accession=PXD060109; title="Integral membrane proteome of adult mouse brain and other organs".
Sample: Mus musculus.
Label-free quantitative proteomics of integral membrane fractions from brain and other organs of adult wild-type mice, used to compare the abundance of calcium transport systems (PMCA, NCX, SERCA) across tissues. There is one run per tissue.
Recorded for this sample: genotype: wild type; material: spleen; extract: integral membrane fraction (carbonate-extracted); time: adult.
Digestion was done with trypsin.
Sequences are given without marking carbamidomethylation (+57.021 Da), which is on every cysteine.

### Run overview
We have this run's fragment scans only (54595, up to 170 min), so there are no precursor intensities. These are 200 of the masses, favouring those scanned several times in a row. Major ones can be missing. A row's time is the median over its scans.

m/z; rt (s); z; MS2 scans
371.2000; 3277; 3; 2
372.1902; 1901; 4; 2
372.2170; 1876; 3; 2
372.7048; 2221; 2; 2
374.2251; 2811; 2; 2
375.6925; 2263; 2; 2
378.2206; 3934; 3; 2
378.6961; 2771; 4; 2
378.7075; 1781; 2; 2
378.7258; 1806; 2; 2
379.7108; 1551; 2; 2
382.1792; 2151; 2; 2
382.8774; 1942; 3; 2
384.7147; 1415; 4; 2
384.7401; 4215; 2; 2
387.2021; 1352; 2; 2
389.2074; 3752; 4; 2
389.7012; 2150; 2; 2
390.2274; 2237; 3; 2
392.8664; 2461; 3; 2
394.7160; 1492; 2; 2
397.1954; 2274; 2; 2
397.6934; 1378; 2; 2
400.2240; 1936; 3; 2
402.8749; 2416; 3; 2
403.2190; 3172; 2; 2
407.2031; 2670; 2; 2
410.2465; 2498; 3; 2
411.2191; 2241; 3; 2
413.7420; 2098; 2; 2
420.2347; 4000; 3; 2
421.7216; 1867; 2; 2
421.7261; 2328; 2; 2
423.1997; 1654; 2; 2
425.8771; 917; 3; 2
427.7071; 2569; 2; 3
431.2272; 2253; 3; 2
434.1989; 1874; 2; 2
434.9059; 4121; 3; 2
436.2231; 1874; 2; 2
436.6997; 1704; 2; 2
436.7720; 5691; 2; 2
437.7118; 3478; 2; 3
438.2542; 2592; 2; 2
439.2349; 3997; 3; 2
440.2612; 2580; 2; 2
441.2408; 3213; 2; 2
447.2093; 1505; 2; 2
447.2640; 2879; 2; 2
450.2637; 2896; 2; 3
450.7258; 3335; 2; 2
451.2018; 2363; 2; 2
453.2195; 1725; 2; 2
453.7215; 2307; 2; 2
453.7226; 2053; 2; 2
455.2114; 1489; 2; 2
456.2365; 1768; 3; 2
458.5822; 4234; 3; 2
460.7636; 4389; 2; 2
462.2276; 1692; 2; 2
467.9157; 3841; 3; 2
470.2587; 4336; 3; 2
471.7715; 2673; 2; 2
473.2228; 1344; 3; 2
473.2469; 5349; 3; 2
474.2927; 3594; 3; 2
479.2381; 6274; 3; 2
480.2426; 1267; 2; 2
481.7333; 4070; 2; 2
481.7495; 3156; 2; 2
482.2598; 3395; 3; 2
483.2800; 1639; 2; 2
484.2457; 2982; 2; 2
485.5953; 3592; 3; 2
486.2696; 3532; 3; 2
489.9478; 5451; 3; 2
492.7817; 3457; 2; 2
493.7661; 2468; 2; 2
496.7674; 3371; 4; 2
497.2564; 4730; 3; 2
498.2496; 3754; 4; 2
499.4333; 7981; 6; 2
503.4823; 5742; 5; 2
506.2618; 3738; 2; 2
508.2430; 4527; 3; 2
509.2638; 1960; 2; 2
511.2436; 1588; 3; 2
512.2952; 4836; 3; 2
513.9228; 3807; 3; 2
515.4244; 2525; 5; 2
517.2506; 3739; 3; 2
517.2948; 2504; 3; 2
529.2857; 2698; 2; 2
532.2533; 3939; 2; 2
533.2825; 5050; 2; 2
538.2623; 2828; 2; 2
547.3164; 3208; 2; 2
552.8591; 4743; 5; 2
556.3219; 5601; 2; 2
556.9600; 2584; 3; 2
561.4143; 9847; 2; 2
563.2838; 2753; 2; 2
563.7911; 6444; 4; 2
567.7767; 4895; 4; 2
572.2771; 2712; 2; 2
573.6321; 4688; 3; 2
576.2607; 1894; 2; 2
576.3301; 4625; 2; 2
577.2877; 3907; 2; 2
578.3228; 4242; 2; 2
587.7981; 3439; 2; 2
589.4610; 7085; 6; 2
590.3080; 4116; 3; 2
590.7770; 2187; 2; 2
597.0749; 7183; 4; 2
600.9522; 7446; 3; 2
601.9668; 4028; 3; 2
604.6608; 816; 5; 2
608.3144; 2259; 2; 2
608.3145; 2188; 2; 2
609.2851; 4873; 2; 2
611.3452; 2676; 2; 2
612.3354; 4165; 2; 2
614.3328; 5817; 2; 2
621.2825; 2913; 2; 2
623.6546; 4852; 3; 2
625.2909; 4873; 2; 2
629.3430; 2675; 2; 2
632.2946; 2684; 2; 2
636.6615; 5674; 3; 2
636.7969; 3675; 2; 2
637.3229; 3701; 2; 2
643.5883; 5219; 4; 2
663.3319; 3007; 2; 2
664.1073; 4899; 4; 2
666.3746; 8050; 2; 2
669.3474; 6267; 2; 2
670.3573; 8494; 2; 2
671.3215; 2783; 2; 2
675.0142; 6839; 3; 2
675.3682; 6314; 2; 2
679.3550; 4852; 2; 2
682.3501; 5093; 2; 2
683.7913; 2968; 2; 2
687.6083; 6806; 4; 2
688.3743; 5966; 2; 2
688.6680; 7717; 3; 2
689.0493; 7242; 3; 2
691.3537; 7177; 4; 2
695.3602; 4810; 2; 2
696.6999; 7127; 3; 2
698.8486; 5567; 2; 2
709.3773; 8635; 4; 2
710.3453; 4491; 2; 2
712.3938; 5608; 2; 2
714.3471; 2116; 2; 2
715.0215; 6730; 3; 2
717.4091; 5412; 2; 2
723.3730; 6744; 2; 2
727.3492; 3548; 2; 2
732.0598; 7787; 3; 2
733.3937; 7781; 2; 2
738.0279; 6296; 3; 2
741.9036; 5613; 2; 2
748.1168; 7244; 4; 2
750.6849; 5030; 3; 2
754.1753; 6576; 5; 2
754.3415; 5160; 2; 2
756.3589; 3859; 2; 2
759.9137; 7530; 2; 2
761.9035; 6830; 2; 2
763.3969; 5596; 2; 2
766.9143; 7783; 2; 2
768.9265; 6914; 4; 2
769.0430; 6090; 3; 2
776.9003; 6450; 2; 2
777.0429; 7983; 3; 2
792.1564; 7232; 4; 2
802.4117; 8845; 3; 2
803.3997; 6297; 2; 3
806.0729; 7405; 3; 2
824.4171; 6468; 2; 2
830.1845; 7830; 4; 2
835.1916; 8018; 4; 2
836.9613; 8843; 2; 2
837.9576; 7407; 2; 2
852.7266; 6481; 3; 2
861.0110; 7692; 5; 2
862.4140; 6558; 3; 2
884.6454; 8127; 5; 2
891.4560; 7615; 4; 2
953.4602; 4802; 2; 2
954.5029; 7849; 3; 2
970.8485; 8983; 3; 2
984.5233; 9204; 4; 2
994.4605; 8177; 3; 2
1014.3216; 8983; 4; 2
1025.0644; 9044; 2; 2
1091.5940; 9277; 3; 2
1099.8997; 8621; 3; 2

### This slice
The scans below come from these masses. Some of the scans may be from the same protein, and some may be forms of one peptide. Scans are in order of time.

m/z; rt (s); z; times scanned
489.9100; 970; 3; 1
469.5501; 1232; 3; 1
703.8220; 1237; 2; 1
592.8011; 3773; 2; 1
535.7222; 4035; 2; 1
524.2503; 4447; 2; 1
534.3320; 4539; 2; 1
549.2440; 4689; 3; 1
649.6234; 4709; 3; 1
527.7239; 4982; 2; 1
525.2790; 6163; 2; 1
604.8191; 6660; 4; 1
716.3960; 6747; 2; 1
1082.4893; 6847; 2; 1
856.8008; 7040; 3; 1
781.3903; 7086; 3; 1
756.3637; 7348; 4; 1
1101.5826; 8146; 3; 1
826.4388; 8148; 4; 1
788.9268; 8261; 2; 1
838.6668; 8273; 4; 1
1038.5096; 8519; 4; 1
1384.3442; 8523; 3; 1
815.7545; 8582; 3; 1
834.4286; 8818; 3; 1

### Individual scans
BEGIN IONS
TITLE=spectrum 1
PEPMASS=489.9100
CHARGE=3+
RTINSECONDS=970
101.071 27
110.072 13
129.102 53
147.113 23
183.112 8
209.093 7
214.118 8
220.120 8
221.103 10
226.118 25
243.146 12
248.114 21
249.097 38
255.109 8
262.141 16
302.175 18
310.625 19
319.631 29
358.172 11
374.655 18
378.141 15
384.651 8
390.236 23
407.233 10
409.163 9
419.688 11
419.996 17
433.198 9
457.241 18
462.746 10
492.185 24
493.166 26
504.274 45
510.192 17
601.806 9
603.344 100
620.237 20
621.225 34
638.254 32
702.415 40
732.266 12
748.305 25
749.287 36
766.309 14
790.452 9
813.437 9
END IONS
Suggested sequence: QHEDQQVVNKDK
Conf.: firm
Source protein: Erbin (Erbin, Q80TH2)
Labelled peaks: a1 (101.07), H immonium (110.07), y1-H2O (129.10), y1 (147.11), int VN (214.12), int NK (243.15), b2-H2O (248.11), b2-NH3 (249.10), y2 (262.14), y5 2+ (302.18), b5-H2O 2+ (310.63), b5 2+ (319.63), int NKD (358.17), b6-H2O 2+ (374.66), b3-NH3 (378.14), y3 (390.24), y7-NH3 2+ (407.23), b7 2+ (433.20), int VNKD (457.24), b4-H2O (492.19), b4-NH3 (493.17), y4 (504.27), b4 (510.19), y10 2+ (601.81), y5 (603.34), b5-H2O (620.24), b5-NH3 (621.23), b5 (638.25), y6 (702.42), b6-H2O (748.31), b6-NH3 (749.29), b6 (766.31), y7-NH3 (813.44)

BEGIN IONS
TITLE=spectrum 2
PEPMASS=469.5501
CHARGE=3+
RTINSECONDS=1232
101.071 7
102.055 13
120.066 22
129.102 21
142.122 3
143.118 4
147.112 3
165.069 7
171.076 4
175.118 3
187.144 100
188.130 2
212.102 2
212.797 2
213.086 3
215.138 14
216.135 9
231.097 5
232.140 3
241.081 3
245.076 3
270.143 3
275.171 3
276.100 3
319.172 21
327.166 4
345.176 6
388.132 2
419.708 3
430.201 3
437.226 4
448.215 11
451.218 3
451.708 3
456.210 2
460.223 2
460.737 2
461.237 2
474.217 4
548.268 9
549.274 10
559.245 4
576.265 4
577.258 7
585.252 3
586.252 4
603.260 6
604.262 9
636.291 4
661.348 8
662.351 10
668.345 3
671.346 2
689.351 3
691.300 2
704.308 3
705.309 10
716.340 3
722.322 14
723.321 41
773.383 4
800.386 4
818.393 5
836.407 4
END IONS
Suggested sequence: LKDEETNEESGR
Conf.: good
Source protein: Erbin (Erbin, Q80TH2)
Labelled peaks: E immonium (102.06), y1 (175.12), y2 (232.14), y3 (319.17), y4-H2O (430.20), y4 (448.22), y5-H2O (559.25), y5 (577.26), y6 (691.30), b6 (716.34)
Looks chimeric with: M(ox)QLSGEGAK, 2+, precursor 468.73. Ions: y1 (147.11), y3 (275.17), b2 (276.10), y5 (461.24), y6 (548.27), y7 (661.35)

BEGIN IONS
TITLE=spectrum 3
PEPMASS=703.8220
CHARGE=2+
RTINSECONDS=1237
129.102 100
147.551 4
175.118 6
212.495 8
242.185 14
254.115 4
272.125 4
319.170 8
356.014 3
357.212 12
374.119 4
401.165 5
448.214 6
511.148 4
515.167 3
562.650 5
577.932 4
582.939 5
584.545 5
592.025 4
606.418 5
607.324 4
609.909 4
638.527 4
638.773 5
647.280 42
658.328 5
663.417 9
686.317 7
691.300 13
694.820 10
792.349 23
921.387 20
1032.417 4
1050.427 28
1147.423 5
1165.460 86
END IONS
The same neutral mass as scan 2, at another charge and at about the same time. Recurring here: that scan's y1, y3, y4 and y6.
Suggested sequence: LKDEETNEESGR
Conf.: firm
Source protein: Erbin (Erbin, Q80TH2)
Labelled peaks: y1 (175.12), b2 (242.19), y3 (319.17), b3 (357.21), int DEE (374.12), y4 (448.21), y11-NH3 2+ (638.77), y11 2+ (647.28), y6 (691.30), precursor-H2O 2+ (694.82), y7 (792.35), y8 (921.39), y9-H2O (1032.42), y9 (1050.43), y10 (1165.46)

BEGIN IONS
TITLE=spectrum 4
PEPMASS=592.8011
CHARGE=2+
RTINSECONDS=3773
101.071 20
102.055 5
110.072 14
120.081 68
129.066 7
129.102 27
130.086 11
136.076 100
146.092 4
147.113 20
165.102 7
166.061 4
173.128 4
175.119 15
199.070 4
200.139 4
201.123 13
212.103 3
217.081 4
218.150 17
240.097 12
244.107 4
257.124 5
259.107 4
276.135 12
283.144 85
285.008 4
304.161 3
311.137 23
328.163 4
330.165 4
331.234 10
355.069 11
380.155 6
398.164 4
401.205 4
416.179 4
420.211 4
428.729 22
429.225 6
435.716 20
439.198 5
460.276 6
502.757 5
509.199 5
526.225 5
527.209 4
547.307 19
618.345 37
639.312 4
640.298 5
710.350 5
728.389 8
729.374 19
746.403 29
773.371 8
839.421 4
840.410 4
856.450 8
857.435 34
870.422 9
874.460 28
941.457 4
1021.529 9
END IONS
Suggested sequence: YFQQASELAK
Conf.: firm
Source protein: NADH-ubiquinone oxidoreductase 75 kDa subunit, mitochondrial (Ndufs1, Q91VD9)
Labelled peaks: Q immonium (101.07), E immonium (102.06), F immonium (120.08), y1-H2O (129.10), y1-NH3 (130.09), Y immonium (136.08), y1 (147.11), int SE-H2O (199.07), y2-H2O (200.14), y2-NH3 (201.12), int SE (217.08), y2 (218.15), int QQ (257.12), int FQ (276.14), a2 (283.14), b2 (311.14), int QQA (328.16), int SEL (330.17), y3 (331.23), int ASEL (401.21), int QASE (416.18), y8-H2O 2+ (428.73), y8-NH3 2+ (429.23), b3 (439.20), y4 (460.28), y9-NH3 2+ (502.76), y5 (547.31), y6 (618.35), y7-H2O (728.39), y7-NH3 (729.37), y7 (746.40), y8-H2O (856.45), y8-NH3 (857.44), y8 (874.46), y9 (1021.53)

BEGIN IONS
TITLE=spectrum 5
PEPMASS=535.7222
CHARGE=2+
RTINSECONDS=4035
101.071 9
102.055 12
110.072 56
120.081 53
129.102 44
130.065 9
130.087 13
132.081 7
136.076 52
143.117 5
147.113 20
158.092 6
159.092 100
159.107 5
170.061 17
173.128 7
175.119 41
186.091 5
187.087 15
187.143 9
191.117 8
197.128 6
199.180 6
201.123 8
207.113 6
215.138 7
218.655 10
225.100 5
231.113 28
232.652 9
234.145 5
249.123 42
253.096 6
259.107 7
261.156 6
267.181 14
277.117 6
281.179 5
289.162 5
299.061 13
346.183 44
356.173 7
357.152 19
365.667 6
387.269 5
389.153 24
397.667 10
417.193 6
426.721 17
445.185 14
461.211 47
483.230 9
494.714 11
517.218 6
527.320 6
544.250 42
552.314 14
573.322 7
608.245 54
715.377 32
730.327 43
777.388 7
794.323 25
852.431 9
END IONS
Suggested sequence: EFWM(ox)DGNR
Conf.: firm
Source protein: Erbin (Erbin, Q80TH2)
Labelled peaks: a1 (102.06), F immonium (120.08), y1-NH3 (158.09), W immonium (159.09), y1 (175.12), a2 (249.12), b2-H2O (259.11), b2 (277.12), y2 (289.16), y3 (346.18), y6-CH4SO 2+ (365.67), y6-NH3 2+ (389.15), y6 2+ (397.67), b3-H2O (445.19), y4 (461.21), y5-CH4SO (544.25), y5 (608.25), y6-CH4SO (730.33), y6 (794.32)

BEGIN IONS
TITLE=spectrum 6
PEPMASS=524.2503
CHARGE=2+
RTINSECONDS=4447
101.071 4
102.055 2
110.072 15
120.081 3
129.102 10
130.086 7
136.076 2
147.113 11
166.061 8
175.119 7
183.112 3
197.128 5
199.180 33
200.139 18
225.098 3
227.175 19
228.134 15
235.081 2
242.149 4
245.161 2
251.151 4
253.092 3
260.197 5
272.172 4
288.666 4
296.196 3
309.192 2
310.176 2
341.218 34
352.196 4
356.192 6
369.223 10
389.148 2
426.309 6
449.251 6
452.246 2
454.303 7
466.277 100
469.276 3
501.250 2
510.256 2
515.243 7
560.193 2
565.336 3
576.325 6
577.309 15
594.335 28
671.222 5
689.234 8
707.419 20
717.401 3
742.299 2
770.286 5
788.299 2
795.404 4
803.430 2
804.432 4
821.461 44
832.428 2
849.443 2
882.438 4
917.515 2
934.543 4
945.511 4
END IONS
Suggested sequence: (fo)-HSFCEVLK
Conf.: fair
Source protein: NADH-ubiquinone oxidoreductase 75 kDa subunit, mitochondrial (Ndufs1, Q91VD9), if the peptide is right
Labelled peaks: E immonium (102.06), H immonium (110.07), F immonium (120.08), y1-H2O (129.10), y1-NH3 (130.09), y1 (147.11), b1 (166.06), a2 (225.10), b2-H2O (235.08), b2 (253.09), y2 (260.20), precursor-H2O 2+ (515.24), b4 (560.19), b5-H2O (671.22), b5 (689.23), b6-H2O (770.29), b6 (788.30), y6 (795.40), y7 (882.44)

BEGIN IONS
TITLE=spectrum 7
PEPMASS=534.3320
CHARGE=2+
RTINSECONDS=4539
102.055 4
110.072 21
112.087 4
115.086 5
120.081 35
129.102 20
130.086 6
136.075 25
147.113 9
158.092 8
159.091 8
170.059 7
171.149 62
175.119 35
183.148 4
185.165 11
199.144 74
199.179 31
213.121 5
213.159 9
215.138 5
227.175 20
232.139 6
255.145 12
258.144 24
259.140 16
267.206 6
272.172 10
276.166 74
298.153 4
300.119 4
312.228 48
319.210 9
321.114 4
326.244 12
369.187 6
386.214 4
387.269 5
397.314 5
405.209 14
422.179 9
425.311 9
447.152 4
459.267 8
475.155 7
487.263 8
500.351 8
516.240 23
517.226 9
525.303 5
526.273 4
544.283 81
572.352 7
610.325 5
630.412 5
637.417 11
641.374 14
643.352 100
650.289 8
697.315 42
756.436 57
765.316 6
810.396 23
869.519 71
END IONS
Suggested sequence: VVLLVGTNPR
Conf.: firm
Source protein: NADH-ubiquinone oxidoreductase 75 kDa subunit, mitochondrial (Ndufs1, Q91VD9)
Labelled peaks: R-NH3 immonium (112.09), y1-NH3 (158.09), a2 (171.15), y1 (175.12), int VL-CO (185.17), b2 (199.14), int LL-CO (199.18), int VL (213.16), int LL (227.18), y2-NH3 (255.15), int VGT (258.14), y2 (272.17), b3 (312.23), int VLL (326.24), y3-NH3 (369.19), y3 (386.21), a4 (397.31), b4 (425.31), y4 (487.26), y5-H2O (526.27), y5 (544.28), y6 (643.35), y7 (756.44), y8 (869.52)

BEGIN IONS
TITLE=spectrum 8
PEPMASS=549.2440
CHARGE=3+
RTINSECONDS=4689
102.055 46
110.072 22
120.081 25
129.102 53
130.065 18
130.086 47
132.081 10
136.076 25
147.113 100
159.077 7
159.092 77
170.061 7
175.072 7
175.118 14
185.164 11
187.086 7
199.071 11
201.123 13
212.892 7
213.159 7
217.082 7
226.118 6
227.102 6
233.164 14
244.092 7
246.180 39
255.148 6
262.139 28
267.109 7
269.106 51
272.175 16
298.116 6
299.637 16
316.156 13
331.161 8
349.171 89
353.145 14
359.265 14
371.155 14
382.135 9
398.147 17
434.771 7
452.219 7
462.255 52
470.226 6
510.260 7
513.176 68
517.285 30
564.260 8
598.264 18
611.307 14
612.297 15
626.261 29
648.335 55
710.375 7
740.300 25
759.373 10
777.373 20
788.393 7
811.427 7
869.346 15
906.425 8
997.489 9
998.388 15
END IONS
Suggested sequence: MHEDINEEWISDK
Conf.: firm
Source protein: NADH-ubiquinone oxidoreductase 75 kDa subunit, mitochondrial (Ndufs1, Q91VD9)
Labelled peaks: E immonium (102.06), H immonium (110.07), y1-H2O (129.10), y1-NH3 (130.09), y1 (147.11), W immonium (159.09), int IS (201.12), int NE (244.09), y2 (262.14), int HE (267.11), b2 (269.11), y5-NH3 2+ (316.16), y3-H2O (331.16), y3 (349.17), int HED (382.14), b3 (398.15), y4 (462.26), b4 (513.18), a5 (598.26), b5 (626.26), y5 (648.34), b6 (740.30), y6-H2O (759.37), y6 (777.37), b7 (869.35), y7 (906.43), b8 (998.39)

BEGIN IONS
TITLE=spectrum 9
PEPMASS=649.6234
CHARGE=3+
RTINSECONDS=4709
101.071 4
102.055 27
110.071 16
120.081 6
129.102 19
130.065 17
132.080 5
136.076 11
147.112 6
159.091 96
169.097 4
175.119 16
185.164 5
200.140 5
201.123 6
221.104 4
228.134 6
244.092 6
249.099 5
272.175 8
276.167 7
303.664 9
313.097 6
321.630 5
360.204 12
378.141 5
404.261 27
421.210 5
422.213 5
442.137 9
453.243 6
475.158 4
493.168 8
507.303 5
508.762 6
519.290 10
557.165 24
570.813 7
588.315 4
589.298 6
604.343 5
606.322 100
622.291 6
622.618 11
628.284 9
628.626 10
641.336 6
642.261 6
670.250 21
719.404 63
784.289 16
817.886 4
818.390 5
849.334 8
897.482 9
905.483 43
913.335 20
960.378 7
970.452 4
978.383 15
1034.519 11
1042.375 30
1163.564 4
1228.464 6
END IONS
Suggested sequence: (fo)-M(ox)HEDINEEWISDKTR
Conf.: good
Source protein: NADH-ubiquinone oxidoreductase 75 kDa subunit, mitochondrial (Ndufs1, Q91VD9)
Labelled peaks: E immonium (102.06), H immonium (110.07), W immonium (159.09), y1 (175.12), int IN-CO (200.14), int IS (201.12), int IN (228.13), int NE (244.09), b2-CH4SO (249.10), y2 (276.17), y5 2+ (303.66), b2 (313.10), y6 2+ (360.20), b3-CH4SO (378.14), y3 (404.26), b3 (442.14), y7 2+ (453.24), b4-CH4SO (493.17), y8-H2O 2+ (508.76), y4 (519.29), b4 (557.17), y5-H2O (588.32), y5-NH3 (589.30), y5 (606.32), b5 (670.25), y6 (719.40), b6 (784.29), y13 2+ (817.89), y13 2+ isotope (818.39), b7-CH4SO (849.33), y7 (905.48), b7 (913.34), b8-CH4SO (978.38), y8 (1034.52), b8 (1042.38), y9 (1163.56), b9 (1228.46)

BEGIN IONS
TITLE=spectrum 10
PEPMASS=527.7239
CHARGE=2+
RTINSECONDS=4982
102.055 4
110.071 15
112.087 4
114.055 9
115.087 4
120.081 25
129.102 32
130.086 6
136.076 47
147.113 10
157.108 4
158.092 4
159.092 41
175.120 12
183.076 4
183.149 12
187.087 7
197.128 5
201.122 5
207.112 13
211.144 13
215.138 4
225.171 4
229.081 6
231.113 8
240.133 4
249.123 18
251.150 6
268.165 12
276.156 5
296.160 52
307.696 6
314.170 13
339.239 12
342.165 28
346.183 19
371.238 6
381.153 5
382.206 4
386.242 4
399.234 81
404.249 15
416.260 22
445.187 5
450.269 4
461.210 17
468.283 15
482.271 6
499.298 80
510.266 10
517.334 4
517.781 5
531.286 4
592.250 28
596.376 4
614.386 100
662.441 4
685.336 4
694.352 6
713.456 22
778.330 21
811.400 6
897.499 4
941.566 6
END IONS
Against scan 5, this peptide measures about 16.00 Da lighter. Recurring here: scan 5's y1, y3 and y4. Moved by the same mass: that scan's y5 to 592.25, y6 to 778.33.
Suggested sequence: EFWMDGNR
Conf.: firm
Source protein: Erbin (Erbin, Q80TH2)
Labelled peaks: a1 (102.06), R-NH3 immonium (112.09), F immonium (120.08), y1-H2O (157.11), y1-NH3 (158.09), W immonium (159.09), y1 (175.12), a2 (249.12), y3 (346.18), y6-NH3 2+ (381.15), b3-H2O (445.19), y4 (461.21), y5 (592.25), y6 (778.33)

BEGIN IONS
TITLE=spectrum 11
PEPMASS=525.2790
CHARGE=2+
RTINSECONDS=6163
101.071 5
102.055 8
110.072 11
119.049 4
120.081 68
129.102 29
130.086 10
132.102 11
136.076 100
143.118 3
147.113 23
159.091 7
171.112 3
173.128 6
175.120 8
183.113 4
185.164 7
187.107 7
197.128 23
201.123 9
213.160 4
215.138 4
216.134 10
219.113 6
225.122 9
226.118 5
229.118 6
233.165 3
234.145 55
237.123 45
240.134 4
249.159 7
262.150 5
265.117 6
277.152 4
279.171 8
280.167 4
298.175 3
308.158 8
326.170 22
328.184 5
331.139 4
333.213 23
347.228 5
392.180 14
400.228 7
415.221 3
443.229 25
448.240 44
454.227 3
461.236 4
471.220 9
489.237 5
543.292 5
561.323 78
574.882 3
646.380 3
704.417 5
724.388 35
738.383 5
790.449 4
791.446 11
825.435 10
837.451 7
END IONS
Suggested sequence: (pyro)-QLTYLDVSK
Conf.: firm
Source protein: Erbin (Erbin, Q80TH2)
Labelled peaks: Q immonium (101.07), y1-H2O (129.10), y1-NH3 (130.09), Y immonium (136.08), y1 (147.11), int VS (187.11), a2 (197.13), int LD-CO (201.12), int LT (215.14), y2-H2O (216.13), b2 (225.12), int LD (229.12), y2 (234.15), int TY-CO (237.12), int YL-CO (249.16), int TY (265.12), int YL (277.15), a3 (298.18), b3-H2O (308.16), b3 (326.17), int LDV (328.18), y3 (333.21), int YLD (392.18), int LDVS (415.22), y4 (448.24), a4 (461.24), b4-H2O (471.22), b4 (489.24), y5 (561.32), y6 (724.39), y7 (825.44)

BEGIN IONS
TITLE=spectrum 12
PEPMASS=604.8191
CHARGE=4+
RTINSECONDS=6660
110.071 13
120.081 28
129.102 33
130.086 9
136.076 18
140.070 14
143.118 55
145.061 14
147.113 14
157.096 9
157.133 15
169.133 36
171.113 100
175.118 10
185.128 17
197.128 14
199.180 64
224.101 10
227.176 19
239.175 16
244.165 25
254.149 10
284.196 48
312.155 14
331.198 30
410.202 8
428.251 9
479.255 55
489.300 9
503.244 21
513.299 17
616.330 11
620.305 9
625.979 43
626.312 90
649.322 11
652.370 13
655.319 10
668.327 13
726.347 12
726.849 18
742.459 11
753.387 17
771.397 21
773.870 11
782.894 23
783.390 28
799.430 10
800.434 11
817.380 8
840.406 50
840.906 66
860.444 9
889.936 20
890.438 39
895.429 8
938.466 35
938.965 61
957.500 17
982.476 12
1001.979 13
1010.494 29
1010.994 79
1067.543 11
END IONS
Suggested sequence: VALIGSPVDLTYRYDHLGDSPK
Conf.: firm
Source protein: NADH-ubiquinone oxidoreductase 75 kDa subunit, mitochondrial (Ndufs1, Q91VD9)
Labelled peaks: H immonium (110.07), y1-H2O (129.10), y1-NH3 (130.09), Y immonium (136.08), a2 (143.12), y1 (147.11), y3-H2O 2+ (157.10), b2 (171.11), y2 (244.17), b3 (284.20), int PVD (312.16), y3 (331.20), y5 (503.24), y6 (616.33), y16 3+ (625.98), y16 3+ isotope (626.31), y12 2+ (726.35), y12 2+ isotope (726.85), y7 (753.39), y13 2+ (782.89), y13 2+ isotope (783.39), y14 2+ (840.41), y14 2+ isotope (840.91), y15 2+ (889.94), y15 2+ isotope (890.44), y16 2+ (938.47), y16 2+ isotope (938.97), b17 2+ (957.50), y18-NH3 2+ (1001.98), y18 2+ (1010.49)

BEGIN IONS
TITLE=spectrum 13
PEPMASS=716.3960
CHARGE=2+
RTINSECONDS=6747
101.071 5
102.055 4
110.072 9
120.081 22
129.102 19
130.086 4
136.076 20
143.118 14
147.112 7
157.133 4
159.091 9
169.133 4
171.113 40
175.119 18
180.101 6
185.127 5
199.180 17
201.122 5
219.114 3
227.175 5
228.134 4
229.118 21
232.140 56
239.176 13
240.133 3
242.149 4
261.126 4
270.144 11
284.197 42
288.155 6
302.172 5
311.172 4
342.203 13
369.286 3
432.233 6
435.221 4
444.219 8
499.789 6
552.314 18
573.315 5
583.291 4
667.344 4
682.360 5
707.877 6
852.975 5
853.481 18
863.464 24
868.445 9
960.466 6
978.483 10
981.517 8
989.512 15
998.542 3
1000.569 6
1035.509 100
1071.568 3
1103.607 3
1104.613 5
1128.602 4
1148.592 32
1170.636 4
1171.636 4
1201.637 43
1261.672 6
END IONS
Suggested sequence: VALIGS(fo)PVDLTYR
Conf.: good
Source protein: NADH-ubiquinone oxidoreductase 75 kDa subunit, mitochondrial (Ndufs1, Q91VD9)
Labelled peaks: Y immonium (136.08), a2 (143.12), int AL-CO (157.13), b2 (171.11), y1 (175.12), int AL (185.13), int LI-CO (199.18), int DL-CO (201.12), int LI (227.18), int DL (229.12), b3 (284.20), y7 2+ (432.23), y4 (552.31), y5 (667.34), precursor-NH3 2+ (707.88), y7 (863.46), y8-H2O (960.47), y8 (978.48), y9 (1035.51), y10 (1148.59), y11 (1261.67)

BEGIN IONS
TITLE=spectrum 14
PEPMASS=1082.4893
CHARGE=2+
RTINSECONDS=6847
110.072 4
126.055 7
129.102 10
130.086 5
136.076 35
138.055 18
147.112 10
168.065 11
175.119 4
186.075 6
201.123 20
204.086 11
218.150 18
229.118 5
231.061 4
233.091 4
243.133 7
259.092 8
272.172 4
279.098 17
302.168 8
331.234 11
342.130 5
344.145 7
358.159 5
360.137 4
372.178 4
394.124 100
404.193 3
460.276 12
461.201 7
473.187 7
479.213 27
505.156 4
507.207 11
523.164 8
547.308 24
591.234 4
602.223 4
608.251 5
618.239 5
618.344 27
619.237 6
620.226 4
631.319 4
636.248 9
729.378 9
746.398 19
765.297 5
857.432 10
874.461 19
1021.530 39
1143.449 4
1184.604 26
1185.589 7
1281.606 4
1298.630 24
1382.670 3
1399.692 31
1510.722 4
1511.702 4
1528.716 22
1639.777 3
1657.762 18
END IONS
Relative to scan 4, the neutral mass is about 979.38 Da heavier. Recurring here: scan 4's y2, y3, y4, y5, y6, y7, y8 and y9.
Suggested sequence: YDDIEETNYFQQASELAK
Conf.: firm
Source protein: NADH-ubiquinone oxidoreductase 75 kDa subunit, mitochondrial (Ndufs1, Q91VD9)
Labelled peaks: y1-H2O (129.10), y1-NH3 (130.09), Y immonium (136.08), y1 (147.11), y2-NH3 (201.12), y2 (218.15), int DI (229.12), int DD (231.06), int IE (243.13), int EE (259.09), b2 (279.10), y3 (331.23), int EET-H2O (342.13), int DDI (344.15), int DIE (358.16), int EET (360.14), int IEE (372.18), b3 (394.12), int FQQ (404.19), y4 (460.28), int DDIE (473.19), a4 (479.21), b4 (507.21), y5 (547.31), a5 (608.25), b5-H2O (618.24), y6 (618.34), b5 (636.25), y7-NH3 (729.38), y7 (746.40), b6 (765.30), y8-NH3 (857.43), y8 (874.46), y9 (1021.53), b9 (1143.45), y10 (1184.60), y11-NH3 (1281.61), y11 (1298.63), y12-NH3 (1382.67), y12 (1399.69), y13-H2O (1510.72), y13-NH3 (1511.70), y13 (1528.72), y14-H2O (1639.78), y14 (1657.76)

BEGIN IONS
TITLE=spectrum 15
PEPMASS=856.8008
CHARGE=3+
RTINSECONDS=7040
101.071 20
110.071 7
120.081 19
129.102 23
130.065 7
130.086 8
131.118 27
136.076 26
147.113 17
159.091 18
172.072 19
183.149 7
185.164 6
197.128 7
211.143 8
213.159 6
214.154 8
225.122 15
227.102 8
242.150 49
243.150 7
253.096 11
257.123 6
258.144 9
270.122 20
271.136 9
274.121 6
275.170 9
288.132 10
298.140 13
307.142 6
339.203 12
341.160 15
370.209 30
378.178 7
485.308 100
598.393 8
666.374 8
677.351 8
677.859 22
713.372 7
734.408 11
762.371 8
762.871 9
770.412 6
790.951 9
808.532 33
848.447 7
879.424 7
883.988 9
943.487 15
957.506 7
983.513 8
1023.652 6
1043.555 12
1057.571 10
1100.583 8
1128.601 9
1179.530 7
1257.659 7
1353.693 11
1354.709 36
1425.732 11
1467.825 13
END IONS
Suggested sequence: LQQLTAM(ox)WLSDNQSKPLIPLQK
Conf.: firm
Source protein: Erbin (Erbin, Q80TH2)
Labelled peaks: Q immonium (101.07), y1-H2O (129.10), y1-NH3 (130.09), y1 (147.11), W immonium (159.09), int PL-CO (183.15), int PL (211.14), a2 (214.15), b2-NH3 (225.12), b2 (242.15), int QQ (257.12), y2-NH3 (258.14), y2 (275.17), int PLQ (339.20), b3 (370.21), y4 (485.31), y5 (598.39), y13 2+ (734.41), y14 2+ (790.95), y7 (808.53), y15 2+ (883.99), y16 2+ (957.51), y9 (1023.65), y18 2+ (1043.56), y13 (1467.83)

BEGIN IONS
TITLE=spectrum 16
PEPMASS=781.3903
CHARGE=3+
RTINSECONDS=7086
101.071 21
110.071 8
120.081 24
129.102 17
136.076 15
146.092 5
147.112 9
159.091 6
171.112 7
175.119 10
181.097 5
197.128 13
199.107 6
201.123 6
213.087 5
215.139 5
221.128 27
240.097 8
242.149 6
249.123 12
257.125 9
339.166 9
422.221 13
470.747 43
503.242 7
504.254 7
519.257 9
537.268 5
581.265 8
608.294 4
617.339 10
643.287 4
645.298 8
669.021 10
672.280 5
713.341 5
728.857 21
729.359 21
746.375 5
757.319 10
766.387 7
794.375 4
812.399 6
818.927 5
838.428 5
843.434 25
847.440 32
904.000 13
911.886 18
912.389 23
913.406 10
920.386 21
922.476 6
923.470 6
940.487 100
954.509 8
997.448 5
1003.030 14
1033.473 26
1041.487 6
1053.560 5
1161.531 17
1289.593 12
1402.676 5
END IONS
Suggested sequence: TFAADHNYLQQLPPEIGNWK
Conf.: firm
Source protein: Erbin (Erbin, Q80TH2)
Labelled peaks: Q immonium (101.07), H immonium (110.07), F immonium (120.08), y1-H2O (129.10), Y immonium (136.08), y1 (147.11), W immonium (159.09), int IG (171.11), a2 (221.13), int LQ (242.15), b2 (249.12), int QQ (257.13), y7 2+ (422.22), y8 2+ (470.75), y4 (504.25), int NYLQ (519.26), b10 2+ (581.27), y5 (617.34), b6 (643.29), b11 2+ (645.30), y6-NH3 (729.36), y6 (746.38), b7 (757.32), y7 (843.43), b8 (920.39), y8-H2O (922.48), y8 (940.49), b9 (1033.47), b10 (1161.53), b11 (1289.59), b12 (1402.68)

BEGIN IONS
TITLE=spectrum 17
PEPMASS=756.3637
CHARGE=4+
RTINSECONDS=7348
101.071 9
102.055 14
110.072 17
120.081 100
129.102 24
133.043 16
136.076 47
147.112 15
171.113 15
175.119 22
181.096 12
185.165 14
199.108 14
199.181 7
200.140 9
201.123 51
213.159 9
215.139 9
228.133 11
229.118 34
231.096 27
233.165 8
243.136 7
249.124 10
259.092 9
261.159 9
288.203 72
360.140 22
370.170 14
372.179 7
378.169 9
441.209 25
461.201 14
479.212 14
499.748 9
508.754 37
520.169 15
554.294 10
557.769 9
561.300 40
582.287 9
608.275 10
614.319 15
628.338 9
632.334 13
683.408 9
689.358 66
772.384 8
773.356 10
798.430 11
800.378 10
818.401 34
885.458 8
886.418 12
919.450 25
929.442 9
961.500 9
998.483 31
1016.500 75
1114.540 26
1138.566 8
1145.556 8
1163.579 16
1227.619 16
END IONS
Suggested sequence: DLLNKVDSDNLCTEEIFPTEGAGTDLR
Conf.: firm
Source protein: NADH-ubiquinone oxidoreductase 75 kDa subunit, mitochondrial (Ndufs1, Q91VD9)
Labelled peaks: E immonium (102.06), F immonium (120.08), C(cam) immonium (133.04), int PT-CO (171.11), y1 (175.12), int PT-H2O (181.10), int PT (199.11), int LN-CO (200.14), a2 (201.12), int EI-CO (215.14), int LN (228.13), b2 (229.12), int TE (231.10), int IF-CO (233.17), int EI (243.14), int EE (259.09), int IF (261.16), y2 (288.20), int TEE (360.14), int EEI (372.18), y10-H2O 2+ (499.75), y10 2+ (508.75), int CTEE (520.17), b10 2+ (557.77), y5 (561.30), y11 2+ (582.29), b11 2+ (614.32), y6 (632.33), b6 (683.41), y7 (689.36), b7 (798.43), y8 (818.40), b8 (885.46), y9 (919.45), y10-H2O (998.48), y10 (1016.50), b10 (1114.54), y11-H2O (1145.56), y11 (1163.58), b11 (1227.62)

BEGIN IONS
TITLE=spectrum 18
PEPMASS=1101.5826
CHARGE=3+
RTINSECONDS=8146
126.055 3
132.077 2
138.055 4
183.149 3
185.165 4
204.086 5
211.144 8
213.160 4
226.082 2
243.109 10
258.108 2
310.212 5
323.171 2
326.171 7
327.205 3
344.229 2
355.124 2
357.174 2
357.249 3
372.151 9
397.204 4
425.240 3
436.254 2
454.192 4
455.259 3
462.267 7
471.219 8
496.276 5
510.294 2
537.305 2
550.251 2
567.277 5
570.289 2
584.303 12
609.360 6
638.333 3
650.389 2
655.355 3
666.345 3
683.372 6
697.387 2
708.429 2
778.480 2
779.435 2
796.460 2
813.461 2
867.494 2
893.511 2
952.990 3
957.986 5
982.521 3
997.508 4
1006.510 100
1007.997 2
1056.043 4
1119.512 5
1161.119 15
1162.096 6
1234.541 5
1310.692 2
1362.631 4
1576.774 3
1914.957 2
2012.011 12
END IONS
Suggested sequence: LVNQEVLADPLVPPQLTIKDFYMTDSISR
Conf.: firm
Source protein: NADH-ubiquinone oxidoreductase 75 kDa subunit, mitochondrial (Ndufs1, Q91VD9)
Labelled peaks: int PL-CO (183.15), a2 (185.17), int PL (211.14), b2 (213.16), int NQ (243.11), int QE (258.11), int PLV (310.21), int PPQ (323.17), int DPL (326.17), b3 (327.21), int QEV (357.17), int NQE (372.15), int DPLV (425.24), int PPQL (436.25), b4 (455.26), y4 (462.27), int VNQE (471.22), int PPQLT (537.31), b5-NH3 (567.28), b5 (584.30), int PPQLTI (650.39), b6-NH3 (666.35), b6 (683.37), b7-NH3 (779.44), b7 (796.46), b8 (867.49), y16 2+ (957.99), b9 (982.52), y17-H2O 2+ (997.51), y17 2+ (1006.51), y18 2+ (1056.04), y9 (1119.51), y20 2+ (1161.12), y10 (1234.54), y23 2+ (1310.69), y11 (1362.63), y13 (1576.77), y16 (1914.96), y17 (2012.01)

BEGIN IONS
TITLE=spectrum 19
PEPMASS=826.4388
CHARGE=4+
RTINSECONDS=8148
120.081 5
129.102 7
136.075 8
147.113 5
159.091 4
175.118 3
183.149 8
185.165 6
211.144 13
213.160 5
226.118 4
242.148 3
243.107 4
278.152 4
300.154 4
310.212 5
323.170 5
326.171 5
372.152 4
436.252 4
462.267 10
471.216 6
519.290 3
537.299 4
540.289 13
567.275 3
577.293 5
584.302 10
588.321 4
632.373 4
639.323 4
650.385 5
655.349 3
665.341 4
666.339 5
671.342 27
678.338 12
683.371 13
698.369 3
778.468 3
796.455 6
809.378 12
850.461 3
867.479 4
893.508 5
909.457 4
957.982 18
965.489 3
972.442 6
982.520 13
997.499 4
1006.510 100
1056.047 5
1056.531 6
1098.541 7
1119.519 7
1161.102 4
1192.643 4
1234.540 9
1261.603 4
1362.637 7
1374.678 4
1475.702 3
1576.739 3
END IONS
The same neutral mass as scan 18, at another charge and at about the same time. Recurring here: scan 18's y4, y9, y10, y11, y16 2+, y17 2+, y18 2+ and y20 2+.
Suggested sequence: LVNQEVLADPLVPPQLTIKDFYMTDSISR
Conf.: firm
Source protein: NADH-ubiquinone oxidoreductase 75 kDa subunit, mitochondrial (Ndufs1, Q91VD9)
Labelled peaks: F immonium (120.08), Y immonium (136.08), y1 (175.12), int PL-CO (183.15), a2 (185.17), int PL (211.14), b2 (213.16), int PQ (226.12), int QL (242.15), int NQ (243.11), int LAD (300.15), int PLV (310.21), int PPQ (323.17), int DPL (326.17), int NQE (372.15), int PPQL (436.25), y4 (462.27), int VNQE (471.22), int PPQLT (537.30), b5-NH3 (567.28), y5 (577.29), b5 (584.30), int PLVPPQ (632.37), int PPQLTI (650.39), b6-NH3 (666.34), y17 3+ (671.34), y6 (678.34), b6 (683.37), b7 (796.46), y7 (809.38), b8-NH3 (850.46), y15 2+ (909.46), y16 2+ (957.98), b9-NH3 (965.49), y8 (972.44), b9 (982.52), y17-H2O 2+ (997.50), y17 2+ (1006.51), y18 2+ (1056.05), y9 (1119.52), y20 2+ (1161.10), b11 (1192.64), y10 (1234.54), y11 (1362.64), y12 (1475.70)

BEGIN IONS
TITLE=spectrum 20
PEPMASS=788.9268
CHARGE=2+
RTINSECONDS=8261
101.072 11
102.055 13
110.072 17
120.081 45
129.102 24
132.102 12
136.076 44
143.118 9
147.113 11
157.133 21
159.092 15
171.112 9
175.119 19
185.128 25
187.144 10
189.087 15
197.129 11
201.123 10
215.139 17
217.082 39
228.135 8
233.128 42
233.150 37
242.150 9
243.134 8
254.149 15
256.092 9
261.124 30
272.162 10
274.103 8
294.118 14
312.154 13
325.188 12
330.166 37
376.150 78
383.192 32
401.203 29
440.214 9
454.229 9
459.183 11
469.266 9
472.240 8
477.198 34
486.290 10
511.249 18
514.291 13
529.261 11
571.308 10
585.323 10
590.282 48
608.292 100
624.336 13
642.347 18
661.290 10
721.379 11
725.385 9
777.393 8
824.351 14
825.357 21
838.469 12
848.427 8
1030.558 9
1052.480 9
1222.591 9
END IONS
Suggested sequence: ALSEIAGITLPYDTL
Conf.: firm
Source protein: NADH-ubiquinone oxidoreductase 75 kDa subunit, mitochondrial (Ndufs1, Q91VD9)
Labelled peaks: E immonium (102.06), y1 (132.10), Y immonium (136.08), int GI-CO (143.12), a2 (157.13), int GI (171.11), b2 (185.13), int SE-CO (189.09), int LS (201.12), y2-H2O (215.14), int SE (217.08), int PY-CO (233.13), y2 (233.15), int IAG (242.15), int EI (243.13), b3-H2O (254.15), int PY (261.12), b3 (272.16), y3-H2O (330.17), int PYD (376.15), b4-H2O (383.19), b4 (401.20), int PYDT (477.20), a5 (486.29), b5 (514.29), b6 (585.32), y5-H2O (590.28), y5 (608.29), b7-H2O (624.34), b7 (642.35), y6 (721.38), b9-H2O (838.47)

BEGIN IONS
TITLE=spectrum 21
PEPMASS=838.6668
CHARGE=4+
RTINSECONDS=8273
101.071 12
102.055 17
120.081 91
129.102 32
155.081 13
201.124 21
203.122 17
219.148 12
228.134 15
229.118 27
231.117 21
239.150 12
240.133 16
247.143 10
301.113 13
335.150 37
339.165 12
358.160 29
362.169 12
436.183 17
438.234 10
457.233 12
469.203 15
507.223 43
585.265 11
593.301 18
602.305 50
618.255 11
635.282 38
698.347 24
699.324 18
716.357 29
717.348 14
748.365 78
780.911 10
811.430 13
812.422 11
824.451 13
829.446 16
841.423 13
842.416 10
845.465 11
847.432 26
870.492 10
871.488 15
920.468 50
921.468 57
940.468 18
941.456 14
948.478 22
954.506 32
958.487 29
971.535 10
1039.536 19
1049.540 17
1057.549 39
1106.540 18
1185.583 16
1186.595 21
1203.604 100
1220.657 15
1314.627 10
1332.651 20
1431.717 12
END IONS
Suggested sequence: TGTAASNLIEVFVDGQSVMVEPGTTVLQACEK
Conf.: good
Source protein: NADH-ubiquinone oxidoreductase 75 kDa subunit, mitochondrial (Ndufs1, Q91VD9)
Labelled peaks: Q immonium (101.07), E immonium (102.06), F immonium (120.08), y1-H2O (129.10), int PG (155.08), int TV (201.12), int VM-CO (203.12), int VF-CO (219.15), int NL (228.13), int EV (229.12), int VM (231.12), int VF (247.14), int DGQ (301.11), int FVD (362.17), y3 (436.18), y4 (507.22), b7-H2O (585.27), y11-H2O 2+ (593.30), y11 2+ (602.31), y5-NH3 (618.26), y5 (635.28), b8-H2O (698.35), b8-NH3 (699.32), b8 (716.36), y6 (748.37), b9-H2O (811.43), b9-NH3 (812.42), b9 (829.45), y7 (847.43), b10-H2O (940.47), b10-NH3 (941.46), y8 (948.48), b10 (958.49), b11-H2O (1039.54), y9 (1049.54), b11 (1057.55), y10 (1106.54), y11-H2O (1185.58), b12-H2O (1186.60), y11 (1203.60), y12-H2O (1314.63), y12 (1332.65), y13 (1431.72)

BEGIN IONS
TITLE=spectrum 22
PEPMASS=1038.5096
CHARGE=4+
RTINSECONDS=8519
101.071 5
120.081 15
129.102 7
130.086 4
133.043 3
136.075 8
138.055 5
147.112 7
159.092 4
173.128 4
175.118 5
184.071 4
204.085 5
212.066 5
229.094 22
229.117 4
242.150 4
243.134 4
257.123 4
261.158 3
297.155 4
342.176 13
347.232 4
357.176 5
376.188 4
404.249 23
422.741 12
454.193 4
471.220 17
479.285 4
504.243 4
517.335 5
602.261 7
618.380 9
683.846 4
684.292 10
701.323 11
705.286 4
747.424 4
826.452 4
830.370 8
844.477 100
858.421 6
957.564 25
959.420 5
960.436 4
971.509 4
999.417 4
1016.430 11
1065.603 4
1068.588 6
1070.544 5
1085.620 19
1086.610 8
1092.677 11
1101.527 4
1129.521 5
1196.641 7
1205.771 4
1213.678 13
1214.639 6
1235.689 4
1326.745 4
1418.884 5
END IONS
Suggested sequence: NNIEMVEEGISTCENLQDFLLSSNSLQQLPETIGSLK
Conf.: firm
Source protein: Erbin (Erbin, Q80TH2)
Labelled peaks: Q immonium (101.07), F immonium (120.08), y1-H2O (129.10), y1-NH3 (130.09), C(cam) immonium (133.04), y1 (147.11), b2-NH3 (212.07), b2 (229.09), int VE (229.12), int LQ (242.15), int IE (243.13), int QQ (257.12), int FL (261.16), b3 (342.18), y3 (347.23), int NIE (357.18), int DFL (376.19), y4 (404.25), y8 2+ (422.74), b4-NH3 (454.19), b4 (471.22), y9 2+ (479.29), int LQDF (504.24), y5 (517.34), b5 (602.26), y6 (618.38), b6-NH3 (684.29), b6 (701.32), y7 (747.42), b7 (830.37), y8 (844.48), y9 (957.56), b8 (959.42), b9-NH3 (999.42), b9 (1016.43), y10-NH3 (1068.59), y10 (1085.62), a10 (1101.53), b10 (1129.52), y11-NH3 (1196.64), y11 (1213.68), y12 (1326.75)

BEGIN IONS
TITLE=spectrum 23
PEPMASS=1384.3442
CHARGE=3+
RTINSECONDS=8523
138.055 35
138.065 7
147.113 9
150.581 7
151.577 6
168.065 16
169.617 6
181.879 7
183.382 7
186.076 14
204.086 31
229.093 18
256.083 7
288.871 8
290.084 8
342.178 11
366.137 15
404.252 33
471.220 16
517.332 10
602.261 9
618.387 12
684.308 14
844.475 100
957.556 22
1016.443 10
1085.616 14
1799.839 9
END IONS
Same neutral mass as scan 22, at another charge and at about the same time. The peaks in common include that scan's b9, y1, y4, y5, y6, y8, y9 and y10.
Suggested sequence: NNIEMVEEGISTCENLQDFLLSSNSLQQLPETIGSLK
Conf.: good
Source protein: Erbin (Erbin, Q80TH2)
Labelled peaks: y1 (147.11), b2 (229.09), b3 (342.18), y4 (404.25), b4 (471.22), y5 (517.33), b5 (602.26), y6 (618.39), b6-NH3 (684.31), y8 (844.48), y9 (957.56), b9 (1016.44), y10 (1085.62)

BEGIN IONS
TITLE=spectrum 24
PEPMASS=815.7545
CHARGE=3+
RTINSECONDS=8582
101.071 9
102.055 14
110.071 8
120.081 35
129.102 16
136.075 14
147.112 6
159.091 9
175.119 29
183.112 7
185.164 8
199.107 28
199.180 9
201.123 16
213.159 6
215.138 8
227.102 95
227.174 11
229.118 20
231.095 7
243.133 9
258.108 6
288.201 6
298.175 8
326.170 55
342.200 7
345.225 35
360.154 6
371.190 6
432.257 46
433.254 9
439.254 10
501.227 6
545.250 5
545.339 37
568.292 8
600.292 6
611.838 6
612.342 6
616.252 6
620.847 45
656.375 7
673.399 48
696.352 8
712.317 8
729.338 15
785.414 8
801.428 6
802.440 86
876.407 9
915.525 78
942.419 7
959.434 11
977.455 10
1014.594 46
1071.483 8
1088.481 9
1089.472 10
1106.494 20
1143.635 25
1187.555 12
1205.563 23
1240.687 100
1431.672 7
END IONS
Suggested sequence: LDLGSNEFTEVPEVLEQLSGLR
Conf.: firm
Source protein: Erbin (Erbin, Q80TH2)
Labelled peaks: Q immonium (101.07), E immonium (102.06), F immonium (120.08), y1 (175.12), int VL-CO (185.16), int PE-CO (199.11), a2 (201.12), int VL (213.16), int LE-CO (215.14), int PE (227.10), b2 (229.12), int TE (231.10), int LE (243.13), int EQ (258.11), y2 (288.20), int EVP (326.17), b3 (342.20), y3 (345.23), int LEQ (371.19), y4 (432.26), int PEVL (439.25), y5 (545.34), b6 (600.29), y11-H2O 2+ (611.84), y11-NH3 2+ (612.34), y11 2+ (620.85), y6-NH3 (656.38), y6 (673.40), int PEVLEQ (696.35), b7-NH3 (712.32), b7 (729.34), y14 2+ (785.41), y7 (802.44), b8 (876.41), y8 (915.53), b9-H2O (959.43), b9 (977.46), y9 (1014.59), b10-H2O (1088.48), b10-NH3 (1089.47), b10 (1106.49), y10 (1143.64), b11-H2O (1187.56), b11 (1205.56), y11 (1240.69), b13 (1431.67)

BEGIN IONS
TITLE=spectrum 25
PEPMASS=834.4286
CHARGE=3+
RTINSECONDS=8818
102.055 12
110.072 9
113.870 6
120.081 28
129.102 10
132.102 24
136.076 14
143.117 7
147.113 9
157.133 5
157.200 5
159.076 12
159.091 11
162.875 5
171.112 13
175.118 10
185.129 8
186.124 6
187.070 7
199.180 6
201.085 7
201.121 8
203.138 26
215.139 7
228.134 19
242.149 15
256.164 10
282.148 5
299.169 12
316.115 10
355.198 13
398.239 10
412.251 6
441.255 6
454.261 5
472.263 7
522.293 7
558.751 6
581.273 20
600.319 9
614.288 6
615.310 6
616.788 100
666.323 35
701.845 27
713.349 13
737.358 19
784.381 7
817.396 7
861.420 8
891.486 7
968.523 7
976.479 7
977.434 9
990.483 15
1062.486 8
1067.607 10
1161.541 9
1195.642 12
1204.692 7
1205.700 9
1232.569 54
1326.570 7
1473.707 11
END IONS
Suggested sequence: VAGMLQNFEGNAVAAIAGGLVDAEAL
Conf.: good
Source protein: NADH-ubiquinone oxidoreductase 75 kDa subunit, mitochondrial (Ndufs1, Q91VD9)
Labelled peaks: E immonium (102.06), F immonium (120.08), y1 (132.10), a2 (143.12), b2 (171.11), y2-H2O (185.13), y2 (203.14), b3 (228.13), int AVA (242.15), int AAI (256.16), int IAGG (299.17), int DAE (316.12), b5 (472.26), b6 (600.32), b8 (861.42), b9 (990.48), b11 (1161.54), b12 (1232.57), b15 (1473.71)

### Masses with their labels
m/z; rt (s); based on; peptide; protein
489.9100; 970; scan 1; QHEDQQVVNKDK; Erbin
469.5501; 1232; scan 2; LKDEETNEESGR; Erbin
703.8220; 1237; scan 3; LKDEETNEESGR; Erbin
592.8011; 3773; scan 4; YFQQASELAK; Ndufs1
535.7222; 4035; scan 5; EFWM(ox)DGNR; Erbin
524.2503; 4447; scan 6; (fo)-HSFCEVLK (uncertain); Ndufs1, if the peptide is right
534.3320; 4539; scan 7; VVLLVGTNPR; Ndufs1
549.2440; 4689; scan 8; MHEDINEEWISDK; Ndufs1
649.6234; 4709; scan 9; (fo)-M(ox)HEDINEEWISDKTR; Ndufs1
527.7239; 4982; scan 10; EFWMDGNR; Erbin
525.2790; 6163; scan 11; (pyro)-QLTYLDVSK; Erbin
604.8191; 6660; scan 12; VALIGSPVDLTYRYDHLGDSPK; Ndufs1
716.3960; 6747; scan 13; VALIGS(fo)PVDLTYR; Ndufs1
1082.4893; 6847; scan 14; YDDIEETNYFQQASELAK; Ndufs1
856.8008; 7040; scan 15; LQQLTAM(ox)WLSDNQSKPLIPLQK; Erbin
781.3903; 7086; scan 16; TFAADHNYLQQLPPEIGNWK; Erbin
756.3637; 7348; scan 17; DLLNKVDSDNLCTEEIFPTEGAGTDLR; Ndufs1
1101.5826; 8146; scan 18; LVNQEVLADPLVPPQLTIKDFYMTDSISR; Ndufs1
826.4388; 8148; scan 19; LVNQEVLADPLVPPQLTIKDFYMTDSISR; Ndufs1
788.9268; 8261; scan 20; ALSEIAGITLPYDTL; Ndufs1
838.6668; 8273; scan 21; TGTAASNLIEVFVDGQSVMVEPGTTVLQACEK; Ndufs1
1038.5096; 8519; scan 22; NNIEMVEEGISTCENLQDFLLSSNSLQQLPETIGSLK; Erbin
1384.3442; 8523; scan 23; NNIEMVEEGISTCENLQDFLLSSNSLQQLPETIGSLK; Erbin
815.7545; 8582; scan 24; LDLGSNEFTEVPEVLEQLSGLR; Erbin
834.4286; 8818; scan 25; VAGMLQNFEGNAVAAIAGGLVDAEAL; Ndufs1

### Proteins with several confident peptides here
- Scans 1, 2, 3, 5, 10, 11, 15, 16, 22, 23 and 24: 8 peptides of Erbin (Erbin, Q80TH2). These scans cover residues 189-218, 231-276, 326-345, 390-411, 505-516 and 520-531 of its 1402 residues.
- Scans 4, 7, 8, 9, 12, 13, 14, 17, 18, 19, 20, 21 and 25: 12 peptides of NADH-ubiquinone oxidoreductase 75 kDa subunit, mitochondrial (Ndufs1, Q91VD9). These scans cover residues 24-55, 277-291, 326-351, 356-382, 399-408, 429-450, 625-639 and 656-702 of its 727 residues. Scan 6 may belong here too.